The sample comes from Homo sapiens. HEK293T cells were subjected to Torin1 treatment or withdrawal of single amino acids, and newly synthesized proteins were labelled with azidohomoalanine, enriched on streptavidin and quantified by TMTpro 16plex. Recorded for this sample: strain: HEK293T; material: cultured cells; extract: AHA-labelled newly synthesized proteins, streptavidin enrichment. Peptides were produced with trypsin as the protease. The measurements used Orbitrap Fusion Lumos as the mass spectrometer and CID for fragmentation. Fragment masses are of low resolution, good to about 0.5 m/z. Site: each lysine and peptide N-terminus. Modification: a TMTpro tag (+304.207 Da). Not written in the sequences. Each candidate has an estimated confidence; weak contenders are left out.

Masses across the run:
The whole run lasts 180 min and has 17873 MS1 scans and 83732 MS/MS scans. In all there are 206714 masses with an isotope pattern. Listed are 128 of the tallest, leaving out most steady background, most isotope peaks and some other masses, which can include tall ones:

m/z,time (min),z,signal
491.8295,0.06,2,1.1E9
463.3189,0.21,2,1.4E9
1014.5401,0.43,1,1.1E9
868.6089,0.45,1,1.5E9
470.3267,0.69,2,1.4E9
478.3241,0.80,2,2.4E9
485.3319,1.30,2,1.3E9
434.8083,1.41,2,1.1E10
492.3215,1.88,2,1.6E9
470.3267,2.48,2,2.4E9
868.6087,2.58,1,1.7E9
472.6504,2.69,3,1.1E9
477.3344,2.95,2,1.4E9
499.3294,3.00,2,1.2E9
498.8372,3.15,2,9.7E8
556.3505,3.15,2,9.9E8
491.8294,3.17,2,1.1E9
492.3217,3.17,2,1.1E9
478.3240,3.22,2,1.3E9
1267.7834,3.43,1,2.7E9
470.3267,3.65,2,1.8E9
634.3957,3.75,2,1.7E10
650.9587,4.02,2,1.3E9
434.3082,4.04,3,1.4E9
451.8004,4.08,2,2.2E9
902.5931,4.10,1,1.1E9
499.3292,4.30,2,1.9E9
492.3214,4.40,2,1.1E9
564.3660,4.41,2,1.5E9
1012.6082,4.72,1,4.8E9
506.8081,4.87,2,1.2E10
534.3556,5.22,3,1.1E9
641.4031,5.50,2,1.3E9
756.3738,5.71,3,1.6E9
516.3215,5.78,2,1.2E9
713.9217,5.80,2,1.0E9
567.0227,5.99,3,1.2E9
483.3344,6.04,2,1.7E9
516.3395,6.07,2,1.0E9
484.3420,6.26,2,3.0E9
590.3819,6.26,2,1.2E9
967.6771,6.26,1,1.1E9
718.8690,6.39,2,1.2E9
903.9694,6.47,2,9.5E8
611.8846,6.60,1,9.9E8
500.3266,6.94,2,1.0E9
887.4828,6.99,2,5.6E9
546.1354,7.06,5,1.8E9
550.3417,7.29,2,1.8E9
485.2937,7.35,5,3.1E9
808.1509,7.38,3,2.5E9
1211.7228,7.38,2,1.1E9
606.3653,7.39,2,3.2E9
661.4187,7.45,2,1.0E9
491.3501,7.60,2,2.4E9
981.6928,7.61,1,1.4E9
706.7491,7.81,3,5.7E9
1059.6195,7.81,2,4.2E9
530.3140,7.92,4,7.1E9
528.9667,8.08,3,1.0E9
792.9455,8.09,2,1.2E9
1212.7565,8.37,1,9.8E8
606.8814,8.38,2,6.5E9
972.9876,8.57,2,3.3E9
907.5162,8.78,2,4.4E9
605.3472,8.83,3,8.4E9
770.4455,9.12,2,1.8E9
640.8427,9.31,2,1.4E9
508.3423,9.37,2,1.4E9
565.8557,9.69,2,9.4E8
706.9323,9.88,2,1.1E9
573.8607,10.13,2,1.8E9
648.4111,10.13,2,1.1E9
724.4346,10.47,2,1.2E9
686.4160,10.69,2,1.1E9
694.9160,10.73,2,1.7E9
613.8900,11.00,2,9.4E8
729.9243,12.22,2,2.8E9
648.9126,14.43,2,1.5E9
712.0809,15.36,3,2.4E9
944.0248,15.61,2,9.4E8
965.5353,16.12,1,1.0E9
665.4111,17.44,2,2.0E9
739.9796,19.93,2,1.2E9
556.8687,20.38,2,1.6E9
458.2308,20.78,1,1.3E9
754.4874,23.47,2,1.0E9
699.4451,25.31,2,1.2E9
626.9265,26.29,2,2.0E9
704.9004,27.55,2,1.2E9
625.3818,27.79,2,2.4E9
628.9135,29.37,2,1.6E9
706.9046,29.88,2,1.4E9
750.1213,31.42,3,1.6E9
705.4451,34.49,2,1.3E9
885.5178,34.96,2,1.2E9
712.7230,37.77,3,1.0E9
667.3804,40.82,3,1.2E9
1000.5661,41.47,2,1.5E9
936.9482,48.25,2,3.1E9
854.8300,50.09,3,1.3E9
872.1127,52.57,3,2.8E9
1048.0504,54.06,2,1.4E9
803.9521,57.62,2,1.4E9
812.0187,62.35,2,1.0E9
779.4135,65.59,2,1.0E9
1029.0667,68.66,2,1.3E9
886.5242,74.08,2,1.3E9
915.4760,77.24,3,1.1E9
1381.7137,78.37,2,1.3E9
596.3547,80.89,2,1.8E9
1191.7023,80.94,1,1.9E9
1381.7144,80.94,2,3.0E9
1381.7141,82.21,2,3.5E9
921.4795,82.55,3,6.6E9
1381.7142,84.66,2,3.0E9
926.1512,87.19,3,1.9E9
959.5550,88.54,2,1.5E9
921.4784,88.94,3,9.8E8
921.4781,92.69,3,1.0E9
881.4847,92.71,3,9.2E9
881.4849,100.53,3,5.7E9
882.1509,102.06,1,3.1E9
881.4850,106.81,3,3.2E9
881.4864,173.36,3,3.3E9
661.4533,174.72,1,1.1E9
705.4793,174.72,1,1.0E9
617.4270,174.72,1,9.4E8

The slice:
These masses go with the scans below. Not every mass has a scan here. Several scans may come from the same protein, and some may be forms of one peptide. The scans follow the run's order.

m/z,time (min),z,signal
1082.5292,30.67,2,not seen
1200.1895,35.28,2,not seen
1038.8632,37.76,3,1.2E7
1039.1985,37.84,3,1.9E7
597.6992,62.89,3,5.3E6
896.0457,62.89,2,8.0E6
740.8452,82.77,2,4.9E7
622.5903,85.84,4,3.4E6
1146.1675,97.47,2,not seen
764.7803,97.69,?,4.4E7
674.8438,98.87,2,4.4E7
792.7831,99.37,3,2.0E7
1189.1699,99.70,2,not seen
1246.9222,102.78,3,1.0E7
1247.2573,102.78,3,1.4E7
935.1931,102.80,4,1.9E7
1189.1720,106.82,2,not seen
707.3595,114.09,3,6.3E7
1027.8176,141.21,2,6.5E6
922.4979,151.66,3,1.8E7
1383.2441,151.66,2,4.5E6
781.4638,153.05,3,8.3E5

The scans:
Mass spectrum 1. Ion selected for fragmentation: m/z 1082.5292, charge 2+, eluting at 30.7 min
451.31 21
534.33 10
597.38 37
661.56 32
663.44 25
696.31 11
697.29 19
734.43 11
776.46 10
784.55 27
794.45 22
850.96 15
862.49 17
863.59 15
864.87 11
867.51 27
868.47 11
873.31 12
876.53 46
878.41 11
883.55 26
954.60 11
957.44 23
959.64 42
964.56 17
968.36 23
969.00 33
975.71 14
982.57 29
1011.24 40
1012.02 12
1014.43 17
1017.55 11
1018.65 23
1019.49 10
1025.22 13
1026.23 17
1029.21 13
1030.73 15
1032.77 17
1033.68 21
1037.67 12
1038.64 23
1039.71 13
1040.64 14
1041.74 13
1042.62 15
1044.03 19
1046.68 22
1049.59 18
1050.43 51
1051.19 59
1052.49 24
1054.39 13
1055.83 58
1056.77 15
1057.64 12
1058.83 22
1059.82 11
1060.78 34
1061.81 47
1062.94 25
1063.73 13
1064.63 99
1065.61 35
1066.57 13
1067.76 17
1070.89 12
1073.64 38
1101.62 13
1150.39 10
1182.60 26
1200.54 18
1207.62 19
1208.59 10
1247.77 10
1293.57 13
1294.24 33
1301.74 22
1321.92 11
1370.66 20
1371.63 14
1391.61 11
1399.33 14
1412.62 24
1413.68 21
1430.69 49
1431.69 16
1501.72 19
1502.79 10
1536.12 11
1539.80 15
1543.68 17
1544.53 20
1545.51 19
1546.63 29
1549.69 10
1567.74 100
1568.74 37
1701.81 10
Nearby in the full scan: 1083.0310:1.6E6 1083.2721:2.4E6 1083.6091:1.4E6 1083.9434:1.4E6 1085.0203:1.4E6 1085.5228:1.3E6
Fragment assignments: {"597.38": "y(6)", "734.43": "y(7) +H", "964.56": "y(9) +TE", "1150.39": "y(11) +SV", "1207.62": "y(12) +G", "1370.66": "y(13) +Y", "1501.72": "y(14) +M", "1701.81": "y(16) +AE", "534.33": "b(3) +SAA", "663.44": "b(4) +E", "794.45": "b(5) +M", "957.44": "b(6) +Y", "1014.43": "b(7) +G", "1101.62": "b(8) +S", "1200.54": "b(9) +V", "1301.74": "b(10) +T", "1430.69": "b(11) +E", "1567.74": "b(12) +H", "876.53": "b(14)(2+) +PS", "776.46": "b(5)-H2O", "1182.60": "b(9)-H2O", "1412.62": "b(11)-H2O", "1549.69": "b(12)-H2O", "1073.64": "precursor-H2O(2+)", "1208.59": "y(12) M+1", "1371.63": "y(13) M+1", "1413.68": "b(11)-H2O M+1", "1431.69": "b(11) M+1", "1502.79": "y(14) M+1", "1568.74": "b(12) M+1"}
Candidate: SAAEMYGSVTEHPSPSPL
Probability: 99%
Lower-ranked matches: none
Protein: Heterogeneous nuclear ribonucleoproteins C1/C2 (HNRNPC, P07910)

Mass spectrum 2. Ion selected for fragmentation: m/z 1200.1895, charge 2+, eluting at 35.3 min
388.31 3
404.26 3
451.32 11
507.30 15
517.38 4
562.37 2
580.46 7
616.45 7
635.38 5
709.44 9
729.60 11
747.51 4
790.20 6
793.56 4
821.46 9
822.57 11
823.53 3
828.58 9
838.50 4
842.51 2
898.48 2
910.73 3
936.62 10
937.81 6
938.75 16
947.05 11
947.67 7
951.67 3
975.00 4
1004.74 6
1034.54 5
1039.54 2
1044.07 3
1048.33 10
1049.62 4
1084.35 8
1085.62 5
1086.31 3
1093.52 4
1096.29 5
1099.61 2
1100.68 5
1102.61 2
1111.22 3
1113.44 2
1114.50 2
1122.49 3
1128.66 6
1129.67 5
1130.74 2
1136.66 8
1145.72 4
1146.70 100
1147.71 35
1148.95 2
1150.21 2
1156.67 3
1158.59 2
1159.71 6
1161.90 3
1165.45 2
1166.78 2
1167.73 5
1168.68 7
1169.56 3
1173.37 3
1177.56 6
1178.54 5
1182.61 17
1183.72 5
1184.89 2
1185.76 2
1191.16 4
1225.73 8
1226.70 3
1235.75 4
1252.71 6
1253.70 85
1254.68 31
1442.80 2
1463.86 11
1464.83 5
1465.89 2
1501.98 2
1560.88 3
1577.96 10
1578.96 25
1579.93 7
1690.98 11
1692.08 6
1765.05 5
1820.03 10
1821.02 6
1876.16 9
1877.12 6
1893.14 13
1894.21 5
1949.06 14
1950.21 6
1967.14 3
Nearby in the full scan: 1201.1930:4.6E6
Fragment assignments: {"451.32": "y(1) +K", "580.46": "y(2) +E", "709.44": "y(3) +E", "822.57": "y(4) +L", "936.62": "y(5) +N", "1049.62": "y(6) +L", "1146.70": "y(7) +P", "1578.96": "y(8) +K", "1765.05": "y(9) +W", "1893.14": "y(10) +Q", "947.05": "y(10)(2+)", "507.30": "b(2) +SD", "635.38": "b(3) +Q", "821.46": "b(4) +W", "1253.70": "b(5) +K", "1463.86": "b(7) +PL", "1577.96": "b(8) +N", "1690.98": "b(9) +L", "1820.03": "b(10) +E", "1949.06": "b(11) +E", "562.37": "y(2)-H2O", "1128.66": "y(7)-H2O", "1876.16": "y(10)-NH3", "1235.75": "b(5)-H2O", "1560.88": "b(8)-NH3", "1225.73": "a(5)", "1191.16": "precursor-H2O(2+)", "823.53": "y(4) M+1", "937.81": "y(5) M+1", "1147.71": "y(7) M+1", "1254.68": "b(5) M+1", "1464.83": "b(7) M+1", "1579.93": "y(8) M+1", "1692.08": "b(9) M+1", "1821.02": "b(10) M+1", "1877.12": "y(10)-NH3 M+1", "1894.21": "y(10) M+1", "1950.21": "b(11) M+1"}
Candidate: SDQWKPLNLEEK
Probability: 99%
Lower-ranked matches: none
Protein: Eukaryotic translation initiation factor 4 gamma 1 (EIF4G1, Q04637)

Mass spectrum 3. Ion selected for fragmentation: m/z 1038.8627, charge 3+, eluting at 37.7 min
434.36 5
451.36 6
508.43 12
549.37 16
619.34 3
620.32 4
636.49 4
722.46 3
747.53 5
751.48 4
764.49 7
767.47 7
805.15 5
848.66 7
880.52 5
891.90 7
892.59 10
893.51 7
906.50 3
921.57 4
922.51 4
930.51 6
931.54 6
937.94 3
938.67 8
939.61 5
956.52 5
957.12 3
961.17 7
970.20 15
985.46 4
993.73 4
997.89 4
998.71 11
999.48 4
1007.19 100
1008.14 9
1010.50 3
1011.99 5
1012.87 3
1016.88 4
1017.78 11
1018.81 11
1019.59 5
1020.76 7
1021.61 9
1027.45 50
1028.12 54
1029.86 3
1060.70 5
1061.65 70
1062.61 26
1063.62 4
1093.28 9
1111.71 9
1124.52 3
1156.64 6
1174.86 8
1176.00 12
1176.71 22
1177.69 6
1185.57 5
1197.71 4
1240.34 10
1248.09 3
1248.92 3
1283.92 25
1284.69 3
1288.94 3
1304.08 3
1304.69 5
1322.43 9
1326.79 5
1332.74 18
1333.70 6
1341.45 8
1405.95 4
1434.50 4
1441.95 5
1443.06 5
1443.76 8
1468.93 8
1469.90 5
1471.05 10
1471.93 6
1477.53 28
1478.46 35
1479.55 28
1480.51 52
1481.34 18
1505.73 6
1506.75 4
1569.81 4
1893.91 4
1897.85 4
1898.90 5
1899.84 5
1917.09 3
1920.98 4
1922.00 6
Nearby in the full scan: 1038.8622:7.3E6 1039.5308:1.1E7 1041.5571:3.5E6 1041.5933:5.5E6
Fragment assignments: {"451.36": "y(1) +K", "508.43": "y(2) +G", "636.49": "y(3) +Q", "764.49": "y(4) +Q", "1061.65": "y(7) +PAE", "1176.71": "y(8) +D", "805.15": "y(9)(2+) +K", "848.66": "y(10)(2+) +S", "956.52": "y(12)(2+) +ES", "1093.28": "y(14)(2+) +SW", "1174.86": "y(15)(2+) +Y", "1283.92": "y(17)(2+) +AF", "1341.45": "y(18)(2+) +D", "549.37": "b(2) +ED", "620.32": "b(3) +A", "767.47": "b(4) +F", "930.51": "b(5) +Y", "970.20": "b(11)(2+)", "1027.45": "b(12)(2+) +D", "1111.71": "b(14)(2+) +PA", "1176.00": "b(15)(2+) +E", "1240.34": "b(16)(2+) +Q", "747.53": "y(4)-NH3", "1922.00": "b(11)-NH3", "1332.74": "b(8) or b(18)(2+)", "1062.61": "y(7) M+1", "1177.69": "y(8) M+1"}
Candidate: EDAFYSWESSKDPAEQQGK
Probability: 99%
Lower-ranked matches: none
Protein: Eukaryotic translation initiation factor 4 gamma 1 (EIF4G1, Q04637)

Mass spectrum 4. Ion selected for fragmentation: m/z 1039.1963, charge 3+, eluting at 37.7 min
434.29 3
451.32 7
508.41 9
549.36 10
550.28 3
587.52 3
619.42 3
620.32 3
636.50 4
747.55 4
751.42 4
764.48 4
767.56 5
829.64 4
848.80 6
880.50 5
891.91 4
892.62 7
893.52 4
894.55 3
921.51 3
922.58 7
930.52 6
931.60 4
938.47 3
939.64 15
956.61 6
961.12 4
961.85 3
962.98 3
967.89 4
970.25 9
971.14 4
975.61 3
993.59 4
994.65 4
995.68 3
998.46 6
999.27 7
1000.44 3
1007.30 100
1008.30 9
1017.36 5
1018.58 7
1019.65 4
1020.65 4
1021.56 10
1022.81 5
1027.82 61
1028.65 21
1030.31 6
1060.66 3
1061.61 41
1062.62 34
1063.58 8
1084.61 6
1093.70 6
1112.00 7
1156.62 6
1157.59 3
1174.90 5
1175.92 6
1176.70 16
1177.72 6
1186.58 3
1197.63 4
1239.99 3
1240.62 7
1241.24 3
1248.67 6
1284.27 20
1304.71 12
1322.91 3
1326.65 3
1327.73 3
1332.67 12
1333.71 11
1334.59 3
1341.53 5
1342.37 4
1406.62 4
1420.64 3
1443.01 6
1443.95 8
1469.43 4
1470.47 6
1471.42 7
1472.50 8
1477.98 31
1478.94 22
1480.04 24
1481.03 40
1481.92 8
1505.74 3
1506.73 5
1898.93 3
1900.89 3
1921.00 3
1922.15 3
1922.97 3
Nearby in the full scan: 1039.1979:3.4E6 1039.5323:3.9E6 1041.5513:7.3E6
Fragment assignments: -
Candidate: unassigned

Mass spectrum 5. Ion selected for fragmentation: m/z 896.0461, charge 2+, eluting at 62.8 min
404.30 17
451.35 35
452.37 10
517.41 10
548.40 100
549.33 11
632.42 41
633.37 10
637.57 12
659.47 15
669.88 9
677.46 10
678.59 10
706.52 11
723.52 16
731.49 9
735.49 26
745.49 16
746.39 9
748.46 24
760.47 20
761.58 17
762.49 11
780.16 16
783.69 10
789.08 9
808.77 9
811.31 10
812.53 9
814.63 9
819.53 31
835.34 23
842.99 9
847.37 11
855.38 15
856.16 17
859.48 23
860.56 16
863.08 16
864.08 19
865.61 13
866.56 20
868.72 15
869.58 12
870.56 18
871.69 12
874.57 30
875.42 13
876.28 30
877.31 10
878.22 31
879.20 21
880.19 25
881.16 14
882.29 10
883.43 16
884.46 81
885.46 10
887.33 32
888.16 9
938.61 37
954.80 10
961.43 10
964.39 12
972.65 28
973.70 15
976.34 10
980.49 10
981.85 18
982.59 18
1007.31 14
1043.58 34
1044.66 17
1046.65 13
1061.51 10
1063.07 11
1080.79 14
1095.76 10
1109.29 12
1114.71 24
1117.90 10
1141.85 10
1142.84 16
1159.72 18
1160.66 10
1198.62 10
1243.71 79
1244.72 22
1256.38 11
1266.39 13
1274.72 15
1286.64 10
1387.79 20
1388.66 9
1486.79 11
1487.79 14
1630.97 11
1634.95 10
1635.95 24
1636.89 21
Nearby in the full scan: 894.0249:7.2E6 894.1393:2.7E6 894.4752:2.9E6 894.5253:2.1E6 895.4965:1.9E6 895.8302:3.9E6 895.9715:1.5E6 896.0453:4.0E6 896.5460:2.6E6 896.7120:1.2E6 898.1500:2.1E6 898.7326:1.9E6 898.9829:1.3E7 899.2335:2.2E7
Fragment assignments: {"451.35": "y(1) +K", "548.40": "y(2) +P", "677.46": "y(3) +E", "748.46": "y(4) +A", "819.53": "y(5) +A", "1046.65": "y(7) +NL", "1159.72": "y(8) +I", "1274.72": "y(9) +D", "1387.79": "y(10) +L", "404.30": "b(1) +V", "517.41": "b(2) +L", "632.42": "b(3) +D", "745.49": "b(4) +I", "859.48": "b(5) +N", "972.65": "b(6) +L", "1043.58": "b(7) +A", "1114.71": "b(8) +A", "1243.71": "b(9) +E", "659.47": "y(3)-H2O", "731.49": "y(4)-NH3", "887.33": "precursor-H2O(2+)", "452.37": "y(1) M+1", "549.33": "y(2) M+1", "633.37": "b(3) M+1", "746.39": "b(4) M+1", "860.56": "b(5) M+1", "973.70": "b(6) M+1", "1044.66": "b(7) M+1", "1160.66": "y(8) M+1", "1244.72": "b(9) M+1", "1388.66": "y(10) M+1"}
Candidate: VLDINLAAEPK
Probability: 99%
Lower-ranked matches: none
Protein: Heterogeneous nuclear ribonucleoproteins C1/C2 (HNRNPC, P07910)

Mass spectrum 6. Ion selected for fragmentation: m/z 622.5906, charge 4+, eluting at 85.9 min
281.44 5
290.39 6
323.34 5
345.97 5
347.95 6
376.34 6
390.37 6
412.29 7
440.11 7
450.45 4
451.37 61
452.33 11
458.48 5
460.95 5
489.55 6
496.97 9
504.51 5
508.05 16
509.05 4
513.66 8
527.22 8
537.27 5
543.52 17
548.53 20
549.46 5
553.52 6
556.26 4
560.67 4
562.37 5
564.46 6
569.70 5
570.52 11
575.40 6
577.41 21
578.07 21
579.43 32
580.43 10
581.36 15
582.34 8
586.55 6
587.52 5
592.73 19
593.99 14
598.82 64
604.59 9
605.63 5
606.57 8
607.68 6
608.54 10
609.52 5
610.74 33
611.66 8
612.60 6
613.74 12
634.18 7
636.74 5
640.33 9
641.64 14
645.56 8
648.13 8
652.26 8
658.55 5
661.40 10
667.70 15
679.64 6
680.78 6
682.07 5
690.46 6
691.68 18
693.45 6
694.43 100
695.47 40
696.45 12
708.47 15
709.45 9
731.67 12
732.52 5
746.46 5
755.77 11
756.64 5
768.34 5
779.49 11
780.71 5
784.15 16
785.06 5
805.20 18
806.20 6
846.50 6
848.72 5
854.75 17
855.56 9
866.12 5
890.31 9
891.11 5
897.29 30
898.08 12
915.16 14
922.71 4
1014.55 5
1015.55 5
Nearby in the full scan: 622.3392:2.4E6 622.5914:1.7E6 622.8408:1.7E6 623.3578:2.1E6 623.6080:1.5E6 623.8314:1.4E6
Fragment assignments: {"451.37": "y(1) +K", "579.43": "y(2) +Q", "708.47": "y(3) +E", "779.49": "y(4) +A", "577.41": "y(8)(2+)", "691.68": "y(10)(2+) +DI", "755.77": "y(11)(2+) +Q", "784.15": "y(12)(2+) +G", "897.29": "y(14)(2+) +PE", "581.36": "b(2) +EF", "694.43": "b(3) +L", "610.74": "b(8)(2+)", "667.70": "b(9)(2+) +I", "731.67": "b(11)(2+) +GA", "805.20": "b(12)(2+) +F", "854.75": "b(13)(2+) +V", "890.31": "b(14)(2+) +A", "562.37": "y(2)-NH3", "690.46": "y(3)-H2O", "452.33": "y(1) M+1", "580.43": "y(2) M+1", "582.34": "b(2) M+1", "695.47": "b(3) M+1", "709.45": "y(3) M+1"}
Candidate: EFLPEGQDIGAFVAEQK at M+1
Probability: 95%
Lower-ranked matches: none
Protein: Eukaryotic translation initiation factor 4 gamma 1 (EIF4G1, Q04637)

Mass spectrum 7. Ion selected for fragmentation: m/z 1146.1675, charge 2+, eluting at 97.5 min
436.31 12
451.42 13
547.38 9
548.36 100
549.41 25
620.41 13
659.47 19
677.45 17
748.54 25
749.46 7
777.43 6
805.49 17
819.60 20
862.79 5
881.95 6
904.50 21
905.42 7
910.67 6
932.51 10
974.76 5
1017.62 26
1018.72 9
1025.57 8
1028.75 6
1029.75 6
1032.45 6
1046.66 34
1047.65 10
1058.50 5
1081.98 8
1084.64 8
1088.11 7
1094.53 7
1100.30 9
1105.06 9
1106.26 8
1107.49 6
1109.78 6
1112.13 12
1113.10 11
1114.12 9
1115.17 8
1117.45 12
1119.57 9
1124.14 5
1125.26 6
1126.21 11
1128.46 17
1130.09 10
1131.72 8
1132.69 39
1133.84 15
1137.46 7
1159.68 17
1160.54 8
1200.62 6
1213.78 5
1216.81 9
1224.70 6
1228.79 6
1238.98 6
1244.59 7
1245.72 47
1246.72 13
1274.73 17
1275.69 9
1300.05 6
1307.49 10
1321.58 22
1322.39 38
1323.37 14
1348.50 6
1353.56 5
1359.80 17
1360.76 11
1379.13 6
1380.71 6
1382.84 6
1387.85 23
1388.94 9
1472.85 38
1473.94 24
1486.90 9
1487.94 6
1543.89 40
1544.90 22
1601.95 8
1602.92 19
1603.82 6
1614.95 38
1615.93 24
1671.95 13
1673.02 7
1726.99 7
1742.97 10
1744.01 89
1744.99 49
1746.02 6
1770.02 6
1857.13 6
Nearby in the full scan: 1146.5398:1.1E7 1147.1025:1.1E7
Against scan 5, the neutral mass is about 500.24 Da heavier. Shared peaks include that scan's y(1), y(2), y(4), y(5), y(7), y(8), y(9) and y(10). Moved by the same mass: scan 5's b(1) to 904.50 (b(6) here), b(2) to 1017.62 (b(7) here), b(3) to 1132.69 (b(8) here), b(4) to 1245.72 (b(9) here), b(5) to 1359.80 (b(10) here).
Fragment assignments: {"451.42": "y(1) +K", "548.36": "y(2) +P", "748.54": "y(4) +AE", "819.60": "y(5) +A", "932.51": "y(6) +L", "1046.66": "y(7) +N", "1159.68": "y(8) +I", "1274.73": "y(9) +D", "1387.85": "y(10) +L", "1486.90": "y(11) +V", "1614.95": "y(12) +Q", "1671.95": "y(13) +G", "1742.97": "y(14) +A", "436.31": "b(1) +M", "620.41": "b(3) +IA", "805.49": "b(5) +GQ", "904.50": "b(6) +V", "1017.62": "b(7) +L", "1132.69": "b(8) +D", "1245.72": "b(9) +I", "1359.80": "b(10) +N", "1472.85": "b(11) +L", "1543.89": "b(12) +A", "1744.01": "b(14) +AE", "1028.75": "y(7)-H2O", "1228.79": "b(9)-NH3", "1726.99": "b(14)-NH3", "777.43": "a(5)", "659.47": "y(3)-H2O or b(4)-H2O", "677.45": "y(3) or b(4)", "749.46": "y(4) M+1", "905.42": "b(6) M+1", "1018.72": "b(7) M+1", "1047.65": "y(7) M+1", "1133.84": "b(8) M+1", "1160.54": "y(8) M+1", "1246.72": "b(9) M+1", "1275.69": "y(9) M+1", "1360.76": "b(10) M+1", "1388.94": "y(10) M+1", "1473.94": "b(11) M+1", "1487.94": "y(11) M+1", "1544.90": "b(12) M+1", "1615.93": "y(12) M+1", "1673.02": "y(13) M+1", "1744.99": "b(14) M+1"}
Candidate: MIAGQVLDINLAAEPK
Probability: 99%
Lower-ranked matches: none
Protein: Heterogeneous nuclear ribonucleoproteins C1/C2 (HNRNPC, P07910)

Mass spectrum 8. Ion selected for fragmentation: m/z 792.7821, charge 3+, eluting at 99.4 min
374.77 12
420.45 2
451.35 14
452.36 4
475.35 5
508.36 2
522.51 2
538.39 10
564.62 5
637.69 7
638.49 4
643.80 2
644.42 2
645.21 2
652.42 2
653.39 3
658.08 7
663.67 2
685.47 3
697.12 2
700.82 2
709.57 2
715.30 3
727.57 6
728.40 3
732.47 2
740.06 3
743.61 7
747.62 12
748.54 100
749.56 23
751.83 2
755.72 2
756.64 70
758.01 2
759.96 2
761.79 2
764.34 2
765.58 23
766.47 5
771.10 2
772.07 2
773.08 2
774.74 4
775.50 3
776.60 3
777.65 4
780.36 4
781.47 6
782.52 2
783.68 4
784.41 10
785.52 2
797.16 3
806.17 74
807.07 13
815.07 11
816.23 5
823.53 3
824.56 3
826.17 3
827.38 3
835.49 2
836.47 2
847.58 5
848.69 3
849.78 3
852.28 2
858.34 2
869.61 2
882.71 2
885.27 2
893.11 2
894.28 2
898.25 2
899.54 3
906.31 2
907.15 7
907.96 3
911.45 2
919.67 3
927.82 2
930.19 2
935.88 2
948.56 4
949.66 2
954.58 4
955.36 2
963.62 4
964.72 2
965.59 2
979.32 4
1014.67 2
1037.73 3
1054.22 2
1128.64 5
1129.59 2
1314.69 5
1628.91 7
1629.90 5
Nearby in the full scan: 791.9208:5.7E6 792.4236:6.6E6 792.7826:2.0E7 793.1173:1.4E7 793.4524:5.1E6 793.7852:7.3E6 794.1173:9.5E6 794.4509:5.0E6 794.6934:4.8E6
Fragment assignments: {"451.35": "y(1) +K", "538.39": "y(2) +S", "748.54": "y(4) +PI", "374.77": "y(4)(2+)", "847.58": "y(5) +V", "948.56": "y(6) +T", "653.39": "y(9)(2+) +GWN", "475.35": "b(2) +GL", "685.47": "b(4) +PL", "784.41": "b(5) +V", "899.54": "b(6) +D", "1014.67": "b(7) +D", "1128.64": "b(9) +GG", "1314.69": "b(10) +W", "765.58": "b(12)(2+) +NT", "1628.91": "b(13) +V", "815.07": "b(13)(2+)", "963.62": "b(16)(2+) +PIS", "756.64": "b(12)-H2O(2+)", "806.17": "b(13)-H2O(2+)", "452.36": "y(1) M+1", "749.56": "y(4) M+1", "785.52": "b(5) M+1", "848.69": "y(5) M+1", "949.66": "y(6) M+1", "1129.59": "b(9) M+1", "1629.90": "b(13) M+1"}
Candidate: GLPLVDDGGWNTVPISK
Probability: 99%
Lower-ranked matches: none
Protein: Eukaryotic translation initiation factor 4 gamma 1 (EIF4G1, Q04637)

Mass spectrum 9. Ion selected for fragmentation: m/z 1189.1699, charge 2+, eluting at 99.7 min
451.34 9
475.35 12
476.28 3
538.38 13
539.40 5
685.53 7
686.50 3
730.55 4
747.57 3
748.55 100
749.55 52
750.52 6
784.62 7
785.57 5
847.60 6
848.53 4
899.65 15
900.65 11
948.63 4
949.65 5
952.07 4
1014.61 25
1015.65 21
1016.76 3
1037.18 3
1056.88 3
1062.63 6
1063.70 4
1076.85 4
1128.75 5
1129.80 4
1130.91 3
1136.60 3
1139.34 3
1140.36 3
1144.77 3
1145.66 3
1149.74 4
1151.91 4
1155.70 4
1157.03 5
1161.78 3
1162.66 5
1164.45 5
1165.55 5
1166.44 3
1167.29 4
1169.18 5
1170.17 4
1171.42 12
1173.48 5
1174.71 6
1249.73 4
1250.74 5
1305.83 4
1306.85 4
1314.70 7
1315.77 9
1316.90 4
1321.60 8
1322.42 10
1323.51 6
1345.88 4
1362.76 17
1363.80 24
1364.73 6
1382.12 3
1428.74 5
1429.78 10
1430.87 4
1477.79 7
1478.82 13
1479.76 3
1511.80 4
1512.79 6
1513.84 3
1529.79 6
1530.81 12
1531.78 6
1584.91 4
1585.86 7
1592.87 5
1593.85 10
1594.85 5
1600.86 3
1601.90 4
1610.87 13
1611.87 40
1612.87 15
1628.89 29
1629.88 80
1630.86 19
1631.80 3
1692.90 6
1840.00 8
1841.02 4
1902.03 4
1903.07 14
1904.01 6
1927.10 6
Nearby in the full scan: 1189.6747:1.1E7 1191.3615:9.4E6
Compared with scan 8, the neutral mass is about 1.00 Da heavier. Shared peaks include that scan's b(7), b(9), b(10), y(1), y(2), y(4), y(5) and y(6).
Fragment assignments: {"451.34": "y(1) +K", "538.38": "y(2) +S", "748.55": "y(4) +PI", "847.60": "y(5) +V", "948.63": "y(6) +T", "1063.70": "y(7) +N[+0.9840]", "1249.73": "y(8) +W", "1306.85": "y(9) +G", "1363.80": "y(10) +G", "1478.82": "y(11) +D", "1593.85": "y(12) +D", "1692.90": "y(13) +V", "1903.07": "y(15) +PL", "952.07": "y(15)(2+)", "475.35": "b(2) +GL", "685.53": "b(4) +PL", "784.62": "b(5) +V", "899.65": "b(6) +D", "1014.61": "b(7) +D", "1128.75": "b(9) +GG", "1314.70": "b(10) +W", "1429.78": "b(11) +N[+0.9840]", "1530.81": "b(12) +T", "1629.88": "b(13) +V", "1840.00": "b(15) +PI", "1927.10": "b(16) +S", "730.55": "y(4)-H2O", "1512.79": "b(12)-H2O", "1611.87": "b(13)-H2O", "1601.90": "a(13)", "476.28": "b(2) M+1", "539.40": "y(2) M+1", "686.50": "b(4) M+1", "749.55": "y(4) M+1", "848.53": "y(5) M+1", "1015.65": "b(7) M+1", "1129.80": "b(9) M+1", "1364.73": "y(10) M+1", "1430.87": "b(11) M+1", "1479.76": "y(11) M+1", "1531.78": "b(12) M+1", "1594.85": "y(12) M+1", "1630.86": "b(13) M+1", "1841.02": "b(15) M+1", "1904.01": "y(15) M+1"}
Candidate: GLPLVDDGGWN[+0.9840]TVPISK
Probability: 85%
Lower-ranked matches: none
Protein: Eukaryotic translation initiation factor 4 gamma 1 (EIF4G1, Q04637)

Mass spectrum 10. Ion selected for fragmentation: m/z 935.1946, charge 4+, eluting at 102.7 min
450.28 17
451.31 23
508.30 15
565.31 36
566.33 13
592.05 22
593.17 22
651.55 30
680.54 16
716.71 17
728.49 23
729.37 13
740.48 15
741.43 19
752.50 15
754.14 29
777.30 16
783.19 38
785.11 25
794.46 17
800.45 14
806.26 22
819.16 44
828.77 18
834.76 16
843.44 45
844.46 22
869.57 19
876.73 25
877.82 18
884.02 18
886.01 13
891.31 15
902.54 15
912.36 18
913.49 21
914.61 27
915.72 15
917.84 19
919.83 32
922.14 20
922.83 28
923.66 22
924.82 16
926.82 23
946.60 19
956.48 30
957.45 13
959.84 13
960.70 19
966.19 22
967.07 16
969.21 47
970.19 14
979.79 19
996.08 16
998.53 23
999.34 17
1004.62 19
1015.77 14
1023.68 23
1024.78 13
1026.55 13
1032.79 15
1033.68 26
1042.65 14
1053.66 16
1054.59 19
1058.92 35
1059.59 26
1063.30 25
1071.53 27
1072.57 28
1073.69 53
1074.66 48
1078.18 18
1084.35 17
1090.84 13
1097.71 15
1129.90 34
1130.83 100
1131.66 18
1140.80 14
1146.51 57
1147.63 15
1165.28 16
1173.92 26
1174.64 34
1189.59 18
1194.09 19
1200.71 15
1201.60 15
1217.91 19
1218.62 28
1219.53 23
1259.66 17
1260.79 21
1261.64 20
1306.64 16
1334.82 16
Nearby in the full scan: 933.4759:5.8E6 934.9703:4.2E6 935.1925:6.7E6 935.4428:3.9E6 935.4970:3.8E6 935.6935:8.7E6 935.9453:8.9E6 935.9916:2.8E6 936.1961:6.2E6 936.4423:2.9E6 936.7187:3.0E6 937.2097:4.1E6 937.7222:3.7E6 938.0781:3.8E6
Fragment assignments: {"450.28": "y(3) +FQR", "565.31": "y(4) +D", "728.49": "y(5) +Y", "843.44": "y(6) +D", "956.48": "y(7) +L", "1071.53": "y(8) +D", "1218.62": "y(9) +F", "794.46": "b(5)", "1200.71": "b(9)", "651.55": "b(10)(2+) +T", "1073.69": "b(18)(2+)", "1129.90": "b(19)(2+) +L", "1173.92": "b(20)(2+) +S", "1260.79": "b(22)(2+) or y(22)-H2O(2+)", "566.33": "y(4) M+1", "729.37": "y(5) M+1", "844.46": "y(6) M+1", "1219.53": "y(9) M+1"}
Candidate: SAAEMYGSVTEHPSPSPLLSSSFDLDYDFQR
Probability: 99%
Lower-ranked matches: none
Protein: Heterogeneous nuclear ribonucleoproteins C1/C2 (HNRNPC, P07910)

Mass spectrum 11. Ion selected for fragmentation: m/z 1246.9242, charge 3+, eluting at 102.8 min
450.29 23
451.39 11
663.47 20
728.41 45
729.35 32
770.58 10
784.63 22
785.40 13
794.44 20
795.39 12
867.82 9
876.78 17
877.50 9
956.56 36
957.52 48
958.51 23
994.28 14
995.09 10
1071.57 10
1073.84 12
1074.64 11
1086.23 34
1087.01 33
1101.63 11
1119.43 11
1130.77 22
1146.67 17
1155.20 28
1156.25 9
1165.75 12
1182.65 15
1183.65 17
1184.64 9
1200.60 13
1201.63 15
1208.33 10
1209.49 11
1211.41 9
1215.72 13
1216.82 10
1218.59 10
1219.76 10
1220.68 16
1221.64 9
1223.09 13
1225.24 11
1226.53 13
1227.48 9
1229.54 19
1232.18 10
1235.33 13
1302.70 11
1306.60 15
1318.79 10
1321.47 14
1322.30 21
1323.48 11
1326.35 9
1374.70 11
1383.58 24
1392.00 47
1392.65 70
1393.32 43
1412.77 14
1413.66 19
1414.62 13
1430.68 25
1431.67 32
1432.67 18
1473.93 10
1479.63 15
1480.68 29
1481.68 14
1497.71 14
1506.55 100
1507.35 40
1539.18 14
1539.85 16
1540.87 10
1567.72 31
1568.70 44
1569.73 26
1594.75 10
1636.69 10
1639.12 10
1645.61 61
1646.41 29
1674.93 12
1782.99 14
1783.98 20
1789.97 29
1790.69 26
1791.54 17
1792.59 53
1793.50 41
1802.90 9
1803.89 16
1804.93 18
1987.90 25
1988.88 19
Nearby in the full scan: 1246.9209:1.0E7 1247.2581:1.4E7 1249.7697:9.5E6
Fragment assignments: -
Candidate: unknown

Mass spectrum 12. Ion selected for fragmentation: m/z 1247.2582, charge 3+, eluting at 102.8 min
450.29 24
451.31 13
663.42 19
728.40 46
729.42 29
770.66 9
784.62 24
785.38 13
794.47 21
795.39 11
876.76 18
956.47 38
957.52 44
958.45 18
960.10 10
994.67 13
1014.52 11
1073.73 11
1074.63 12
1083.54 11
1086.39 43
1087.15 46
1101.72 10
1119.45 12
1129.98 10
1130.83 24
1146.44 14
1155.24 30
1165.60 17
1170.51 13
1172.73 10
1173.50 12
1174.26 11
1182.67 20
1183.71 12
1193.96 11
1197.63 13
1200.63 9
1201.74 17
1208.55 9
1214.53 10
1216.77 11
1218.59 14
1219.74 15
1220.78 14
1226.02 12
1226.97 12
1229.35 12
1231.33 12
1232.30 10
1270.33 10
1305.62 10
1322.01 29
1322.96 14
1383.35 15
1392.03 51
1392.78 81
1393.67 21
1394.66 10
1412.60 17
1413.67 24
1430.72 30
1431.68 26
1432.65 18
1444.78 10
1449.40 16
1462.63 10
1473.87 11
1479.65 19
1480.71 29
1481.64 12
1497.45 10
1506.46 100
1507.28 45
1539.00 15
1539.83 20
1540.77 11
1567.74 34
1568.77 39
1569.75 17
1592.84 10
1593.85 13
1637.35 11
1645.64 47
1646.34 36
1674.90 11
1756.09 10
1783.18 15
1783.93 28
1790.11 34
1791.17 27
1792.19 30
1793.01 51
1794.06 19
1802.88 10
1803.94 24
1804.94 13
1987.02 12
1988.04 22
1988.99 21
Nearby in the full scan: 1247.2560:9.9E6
Fragment assignments: {"450.29": "y(3) +FQR", "728.40": "y(5) +YD", "956.47": "y(7) +LD", "1218.59": "y(9) +FD", "1305.62": "y(10) +S", "1392.78": "y(11) +S", "1479.65": "y(12) +S", "1592.84": "y(13) +L", "1802.88": "y(15) +PL", "1987.02": "y(17) +PS", "1086.39": "y(19)(2+) +PS", "663.42": "b(4)", "794.47": "b(5) +M", "957.52": "b(6) +Y", "1014.52": "b(7) +G", "1200.63": "b(9) +SV", "1430.72": "b(11) +TE", "1567.74": "b(12) +H", "784.62": "b(12)(2+)", "1073.73": "b(18)(2+)", "1392.03": "b(24)(2+)", "1462.63": "y(12)-NH3", "1083.54": "b(8)-H2O", "1539.83": "a(12)", "795.39": "b(5) M+1", "958.45": "b(6) M+1", "1393.67": "y(11) M+1", "1431.68": "b(11) M+1", "1568.77": "b(12) M+1"}
Candidate: SAAEMYGSVTEHPSPSPLLSSSFDLDYDFQR at M+2
Probability: 98%
Lower-ranked matches: none
Protein: Heterogeneous nuclear ribonucleoproteins C1/C2 (HNRNPC, P07910)

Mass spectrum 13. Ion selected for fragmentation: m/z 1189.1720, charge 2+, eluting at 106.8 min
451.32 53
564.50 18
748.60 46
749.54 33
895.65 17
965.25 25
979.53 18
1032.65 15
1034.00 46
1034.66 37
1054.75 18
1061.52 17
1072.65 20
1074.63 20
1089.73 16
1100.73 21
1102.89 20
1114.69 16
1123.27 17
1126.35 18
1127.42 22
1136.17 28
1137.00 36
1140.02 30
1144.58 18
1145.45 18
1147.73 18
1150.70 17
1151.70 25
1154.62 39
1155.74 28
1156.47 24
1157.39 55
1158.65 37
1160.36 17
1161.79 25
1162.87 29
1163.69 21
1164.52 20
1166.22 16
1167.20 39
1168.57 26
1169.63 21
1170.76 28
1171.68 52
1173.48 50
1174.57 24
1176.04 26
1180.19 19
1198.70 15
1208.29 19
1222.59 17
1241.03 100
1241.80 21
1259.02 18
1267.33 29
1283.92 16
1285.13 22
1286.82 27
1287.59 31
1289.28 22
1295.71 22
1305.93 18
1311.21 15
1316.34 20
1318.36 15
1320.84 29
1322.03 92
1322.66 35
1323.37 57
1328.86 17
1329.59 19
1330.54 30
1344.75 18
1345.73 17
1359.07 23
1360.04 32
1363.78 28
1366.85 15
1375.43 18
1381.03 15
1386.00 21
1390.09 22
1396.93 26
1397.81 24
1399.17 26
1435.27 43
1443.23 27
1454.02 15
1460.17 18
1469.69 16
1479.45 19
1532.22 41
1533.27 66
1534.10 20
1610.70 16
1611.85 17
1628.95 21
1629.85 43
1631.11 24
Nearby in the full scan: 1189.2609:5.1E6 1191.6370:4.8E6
Fragment assignments: -
Candidate: no peptide assigned

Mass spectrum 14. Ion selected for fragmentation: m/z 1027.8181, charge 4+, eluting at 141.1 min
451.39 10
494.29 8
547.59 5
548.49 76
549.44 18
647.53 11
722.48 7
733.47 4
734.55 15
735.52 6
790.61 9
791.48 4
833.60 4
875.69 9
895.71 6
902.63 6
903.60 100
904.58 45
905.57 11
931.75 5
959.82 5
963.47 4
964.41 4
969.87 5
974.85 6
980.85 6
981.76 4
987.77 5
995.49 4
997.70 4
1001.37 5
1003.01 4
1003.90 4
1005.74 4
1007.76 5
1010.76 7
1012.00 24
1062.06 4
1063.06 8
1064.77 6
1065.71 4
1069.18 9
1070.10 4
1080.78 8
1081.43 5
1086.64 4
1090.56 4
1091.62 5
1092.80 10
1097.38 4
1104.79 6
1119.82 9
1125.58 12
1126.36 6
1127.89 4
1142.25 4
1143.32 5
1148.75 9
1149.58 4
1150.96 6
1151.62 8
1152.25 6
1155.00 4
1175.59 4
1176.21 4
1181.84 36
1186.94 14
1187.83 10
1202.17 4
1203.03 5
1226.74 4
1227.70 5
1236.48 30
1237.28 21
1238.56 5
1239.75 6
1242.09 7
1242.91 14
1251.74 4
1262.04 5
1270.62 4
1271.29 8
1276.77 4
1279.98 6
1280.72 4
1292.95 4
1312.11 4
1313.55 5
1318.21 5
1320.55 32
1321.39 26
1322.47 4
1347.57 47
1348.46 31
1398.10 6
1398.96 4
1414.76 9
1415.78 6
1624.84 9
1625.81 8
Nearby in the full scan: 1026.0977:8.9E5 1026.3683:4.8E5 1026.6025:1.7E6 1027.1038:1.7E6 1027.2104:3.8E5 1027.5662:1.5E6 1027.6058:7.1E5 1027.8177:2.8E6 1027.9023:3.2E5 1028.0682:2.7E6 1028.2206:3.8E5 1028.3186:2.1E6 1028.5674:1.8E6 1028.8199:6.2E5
Fragment assignments: {"451.39": "y(1) +K", "548.49": "y(2) +P", "647.53": "y(3) +V", "734.55": "y(4) +S", "833.60": "y(5) +V", "1347.57": "y(24)(2+)", "790.61": "b(5)", "903.60": "b(6) +L", "1226.74": "b(9) +PPE", "1414.76": "b(11) +ST", "1624.84": "b(13) +PI", "875.69": "a(6)", "549.44": "y(2) M+1", "735.52": "y(4) M+1", "791.48": "b(5) M+1", "1415.78": "b(11) M+1", "1625.81": "b(13) M+1"}
Candidate: GGEELLPPESTPIPANLSQNLEAAAATQVAVSVPK at M+1
Probability: 45%
Lower-ranked matches: GGEELLPPESTPIPANLSQN[+0.9840]LEAAAATQVAVSVPK, 15%; GGEELLPPESTPIPAN[+0.9840]LSQNLEAAAATQVAVSVPK, 10%; GGEELLPPESTPIPANLSQ[+0.9840]NLEAAAATQVAVSVPK, 10%
Protein: Eukaryotic translation initiation factor 4 gamma 1 (EIF4G1, Q04637)

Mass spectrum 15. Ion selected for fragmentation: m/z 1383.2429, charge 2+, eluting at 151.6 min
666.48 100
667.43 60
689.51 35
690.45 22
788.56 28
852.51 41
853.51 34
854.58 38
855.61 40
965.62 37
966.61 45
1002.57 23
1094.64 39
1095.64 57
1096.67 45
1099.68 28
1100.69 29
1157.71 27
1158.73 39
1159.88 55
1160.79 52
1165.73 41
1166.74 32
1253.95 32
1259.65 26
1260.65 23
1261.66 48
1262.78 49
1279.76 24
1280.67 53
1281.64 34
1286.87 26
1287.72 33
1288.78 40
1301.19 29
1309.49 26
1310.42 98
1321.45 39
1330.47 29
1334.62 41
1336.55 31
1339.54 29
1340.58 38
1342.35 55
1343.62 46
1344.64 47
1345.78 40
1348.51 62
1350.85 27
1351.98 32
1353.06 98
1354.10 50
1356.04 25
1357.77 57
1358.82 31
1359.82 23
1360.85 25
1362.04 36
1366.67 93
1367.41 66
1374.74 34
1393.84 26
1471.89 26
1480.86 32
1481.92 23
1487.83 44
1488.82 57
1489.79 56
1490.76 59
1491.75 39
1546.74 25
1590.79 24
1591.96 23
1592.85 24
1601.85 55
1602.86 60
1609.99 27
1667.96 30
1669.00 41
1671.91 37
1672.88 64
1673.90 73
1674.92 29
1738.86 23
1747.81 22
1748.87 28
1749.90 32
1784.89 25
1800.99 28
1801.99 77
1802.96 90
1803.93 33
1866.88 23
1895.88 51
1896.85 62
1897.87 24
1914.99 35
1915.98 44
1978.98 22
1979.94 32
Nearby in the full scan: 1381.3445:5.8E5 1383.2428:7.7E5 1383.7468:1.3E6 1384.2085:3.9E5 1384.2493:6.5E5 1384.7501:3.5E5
Fragment assignments: {"689.51": "y(6)", "788.56": "y(7) +V", "1157.71": "y(10) +QQI", "1286.87": "y(11) +E", "1671.91": "y(15)", "1800.99": "y(16) +E", "666.48": "b(3) +VFD", "852.51": "b(4) +W", "965.62": "b(5) +I", "1094.64": "b(6) +E", "1165.73": "b(7) +A", "1279.76": "b(8) +N", "1261.66": "b(8)-H2O", "1590.79": "b(11)-H2O", "1166.74": "b(7) M+1", "1591.96": "b(11)-H2O M+1"}
Candidate: VFDWIEANLSEQQIVSNTLVR
Probability: 90%
Lower-ranked matches: none
Protein: Eukaryotic translation initiation factor 4 gamma 1 (EIF4G1, Q04637)

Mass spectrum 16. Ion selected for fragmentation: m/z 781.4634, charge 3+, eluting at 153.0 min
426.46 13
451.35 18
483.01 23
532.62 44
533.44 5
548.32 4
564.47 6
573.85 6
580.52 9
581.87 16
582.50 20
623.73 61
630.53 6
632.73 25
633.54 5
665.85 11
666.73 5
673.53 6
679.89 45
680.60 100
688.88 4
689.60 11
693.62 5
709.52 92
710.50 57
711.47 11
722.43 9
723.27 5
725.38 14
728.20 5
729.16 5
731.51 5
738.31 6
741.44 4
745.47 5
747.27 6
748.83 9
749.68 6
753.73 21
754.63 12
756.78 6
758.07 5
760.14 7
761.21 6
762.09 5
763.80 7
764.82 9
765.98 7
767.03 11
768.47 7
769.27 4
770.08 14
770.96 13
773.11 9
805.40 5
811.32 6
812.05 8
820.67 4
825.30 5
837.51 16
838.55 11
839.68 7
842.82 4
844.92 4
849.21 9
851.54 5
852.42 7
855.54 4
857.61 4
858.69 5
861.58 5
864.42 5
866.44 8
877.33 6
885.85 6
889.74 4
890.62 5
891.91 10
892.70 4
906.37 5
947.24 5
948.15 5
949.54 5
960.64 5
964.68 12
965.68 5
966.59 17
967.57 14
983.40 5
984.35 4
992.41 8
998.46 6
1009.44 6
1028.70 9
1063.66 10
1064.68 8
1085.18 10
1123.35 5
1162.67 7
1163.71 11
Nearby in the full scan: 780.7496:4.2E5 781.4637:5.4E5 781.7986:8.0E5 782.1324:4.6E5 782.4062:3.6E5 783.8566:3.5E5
Fragment assignments: {"709.52": "y(6)", "837.51": "y(7) +Q", "966.59": "y(8) +E", "851.54": "b(5)", "964.68": "b(6) +L", "1063.66": "b(7) +V", "532.62": "b(7)(2+)", "632.73": "b(9)(2+) +VT", "753.73": "b(11)(2+) +LE", "866.44": "b(13)(2+) +QP", "623.73": "b(9)-H2O(2+)", "679.89": "b(10)-H2O(2+)", "838.55": "y(7) M+1", "965.68": "b(6) M+1", "1064.68": "b(7) M+1"}
Candidate: YALQALVVTLEQPPNLLR
Probability: 90%
Lower-ranked matches: none
Protein: Eukaryotic translation initiation factor 4 gamma 1 (EIF4G1, Q04637)

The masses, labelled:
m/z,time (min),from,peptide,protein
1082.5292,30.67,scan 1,SAAEMYGSVTEHPSPSPL,HNRNPC
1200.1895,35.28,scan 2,SDQWKPLNLEEK,EIF4G1
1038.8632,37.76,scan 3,EDAFYSWESSKDPAEQQGK,EIF4G1
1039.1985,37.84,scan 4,unknown,-
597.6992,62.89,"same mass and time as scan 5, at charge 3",VLDINLAAEPK,HNRNPC
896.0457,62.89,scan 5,VLDINLAAEPK,HNRNPC
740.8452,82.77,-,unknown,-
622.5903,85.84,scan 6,EFLPEGQDIGAFVAEQK at M+1,EIF4G1
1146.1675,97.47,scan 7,MIAGQVLDINLAAEPK,HNRNPC
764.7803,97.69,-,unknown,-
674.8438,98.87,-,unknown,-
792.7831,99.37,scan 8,GLPLVDDGGWNTVPISK,EIF4G1
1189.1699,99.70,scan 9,GLPLVDDGGWN[+0.9840]TVPISK,EIF4G1
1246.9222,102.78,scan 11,unknown,-
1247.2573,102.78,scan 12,SAAEMYGSVTEHPSPSPLLSSSFDLDYDFQR at M+2,HNRNPC
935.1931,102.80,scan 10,SAAEMYGSVTEHPSPSPLLSSSFDLDYDFQR,HNRNPC
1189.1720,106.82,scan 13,unknown,-
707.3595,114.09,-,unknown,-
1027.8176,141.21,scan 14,GGEELLPPESTPIPANLSQNLEAAAATQVAVSVPK at M+1 (modification uncertain),EIF4G1
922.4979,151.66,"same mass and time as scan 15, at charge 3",VFDWIEANLSEQQIVSNTLVR,EIF4G1
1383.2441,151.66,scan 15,VFDWIEANLSEQQIVSNTLVR,EIF4G1
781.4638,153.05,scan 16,YALQALVVTLEQPPNLLR,EIF4G1

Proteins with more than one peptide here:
- Scans 1, 5, 7, 10 and 12: 4 peptides of Heterogeneous nuclear ribonucleoproteins C1/C2 (HNRNPC, P07910). These scans cover residues 74-89 and 100-130 of its 306 residues.
- Scans 2, 3, 6, 8, 9, 14, 15 and 16: 7 peptides of Eukaryotic translation initiation factor 4 gamma 1 (EIF4G1, Q04637). These scans cover residues 479-513, 598-609, 1043-1059, 1405-1421, 1460-1480, 1526-1543 and 1557-1575 of its 1599 residues.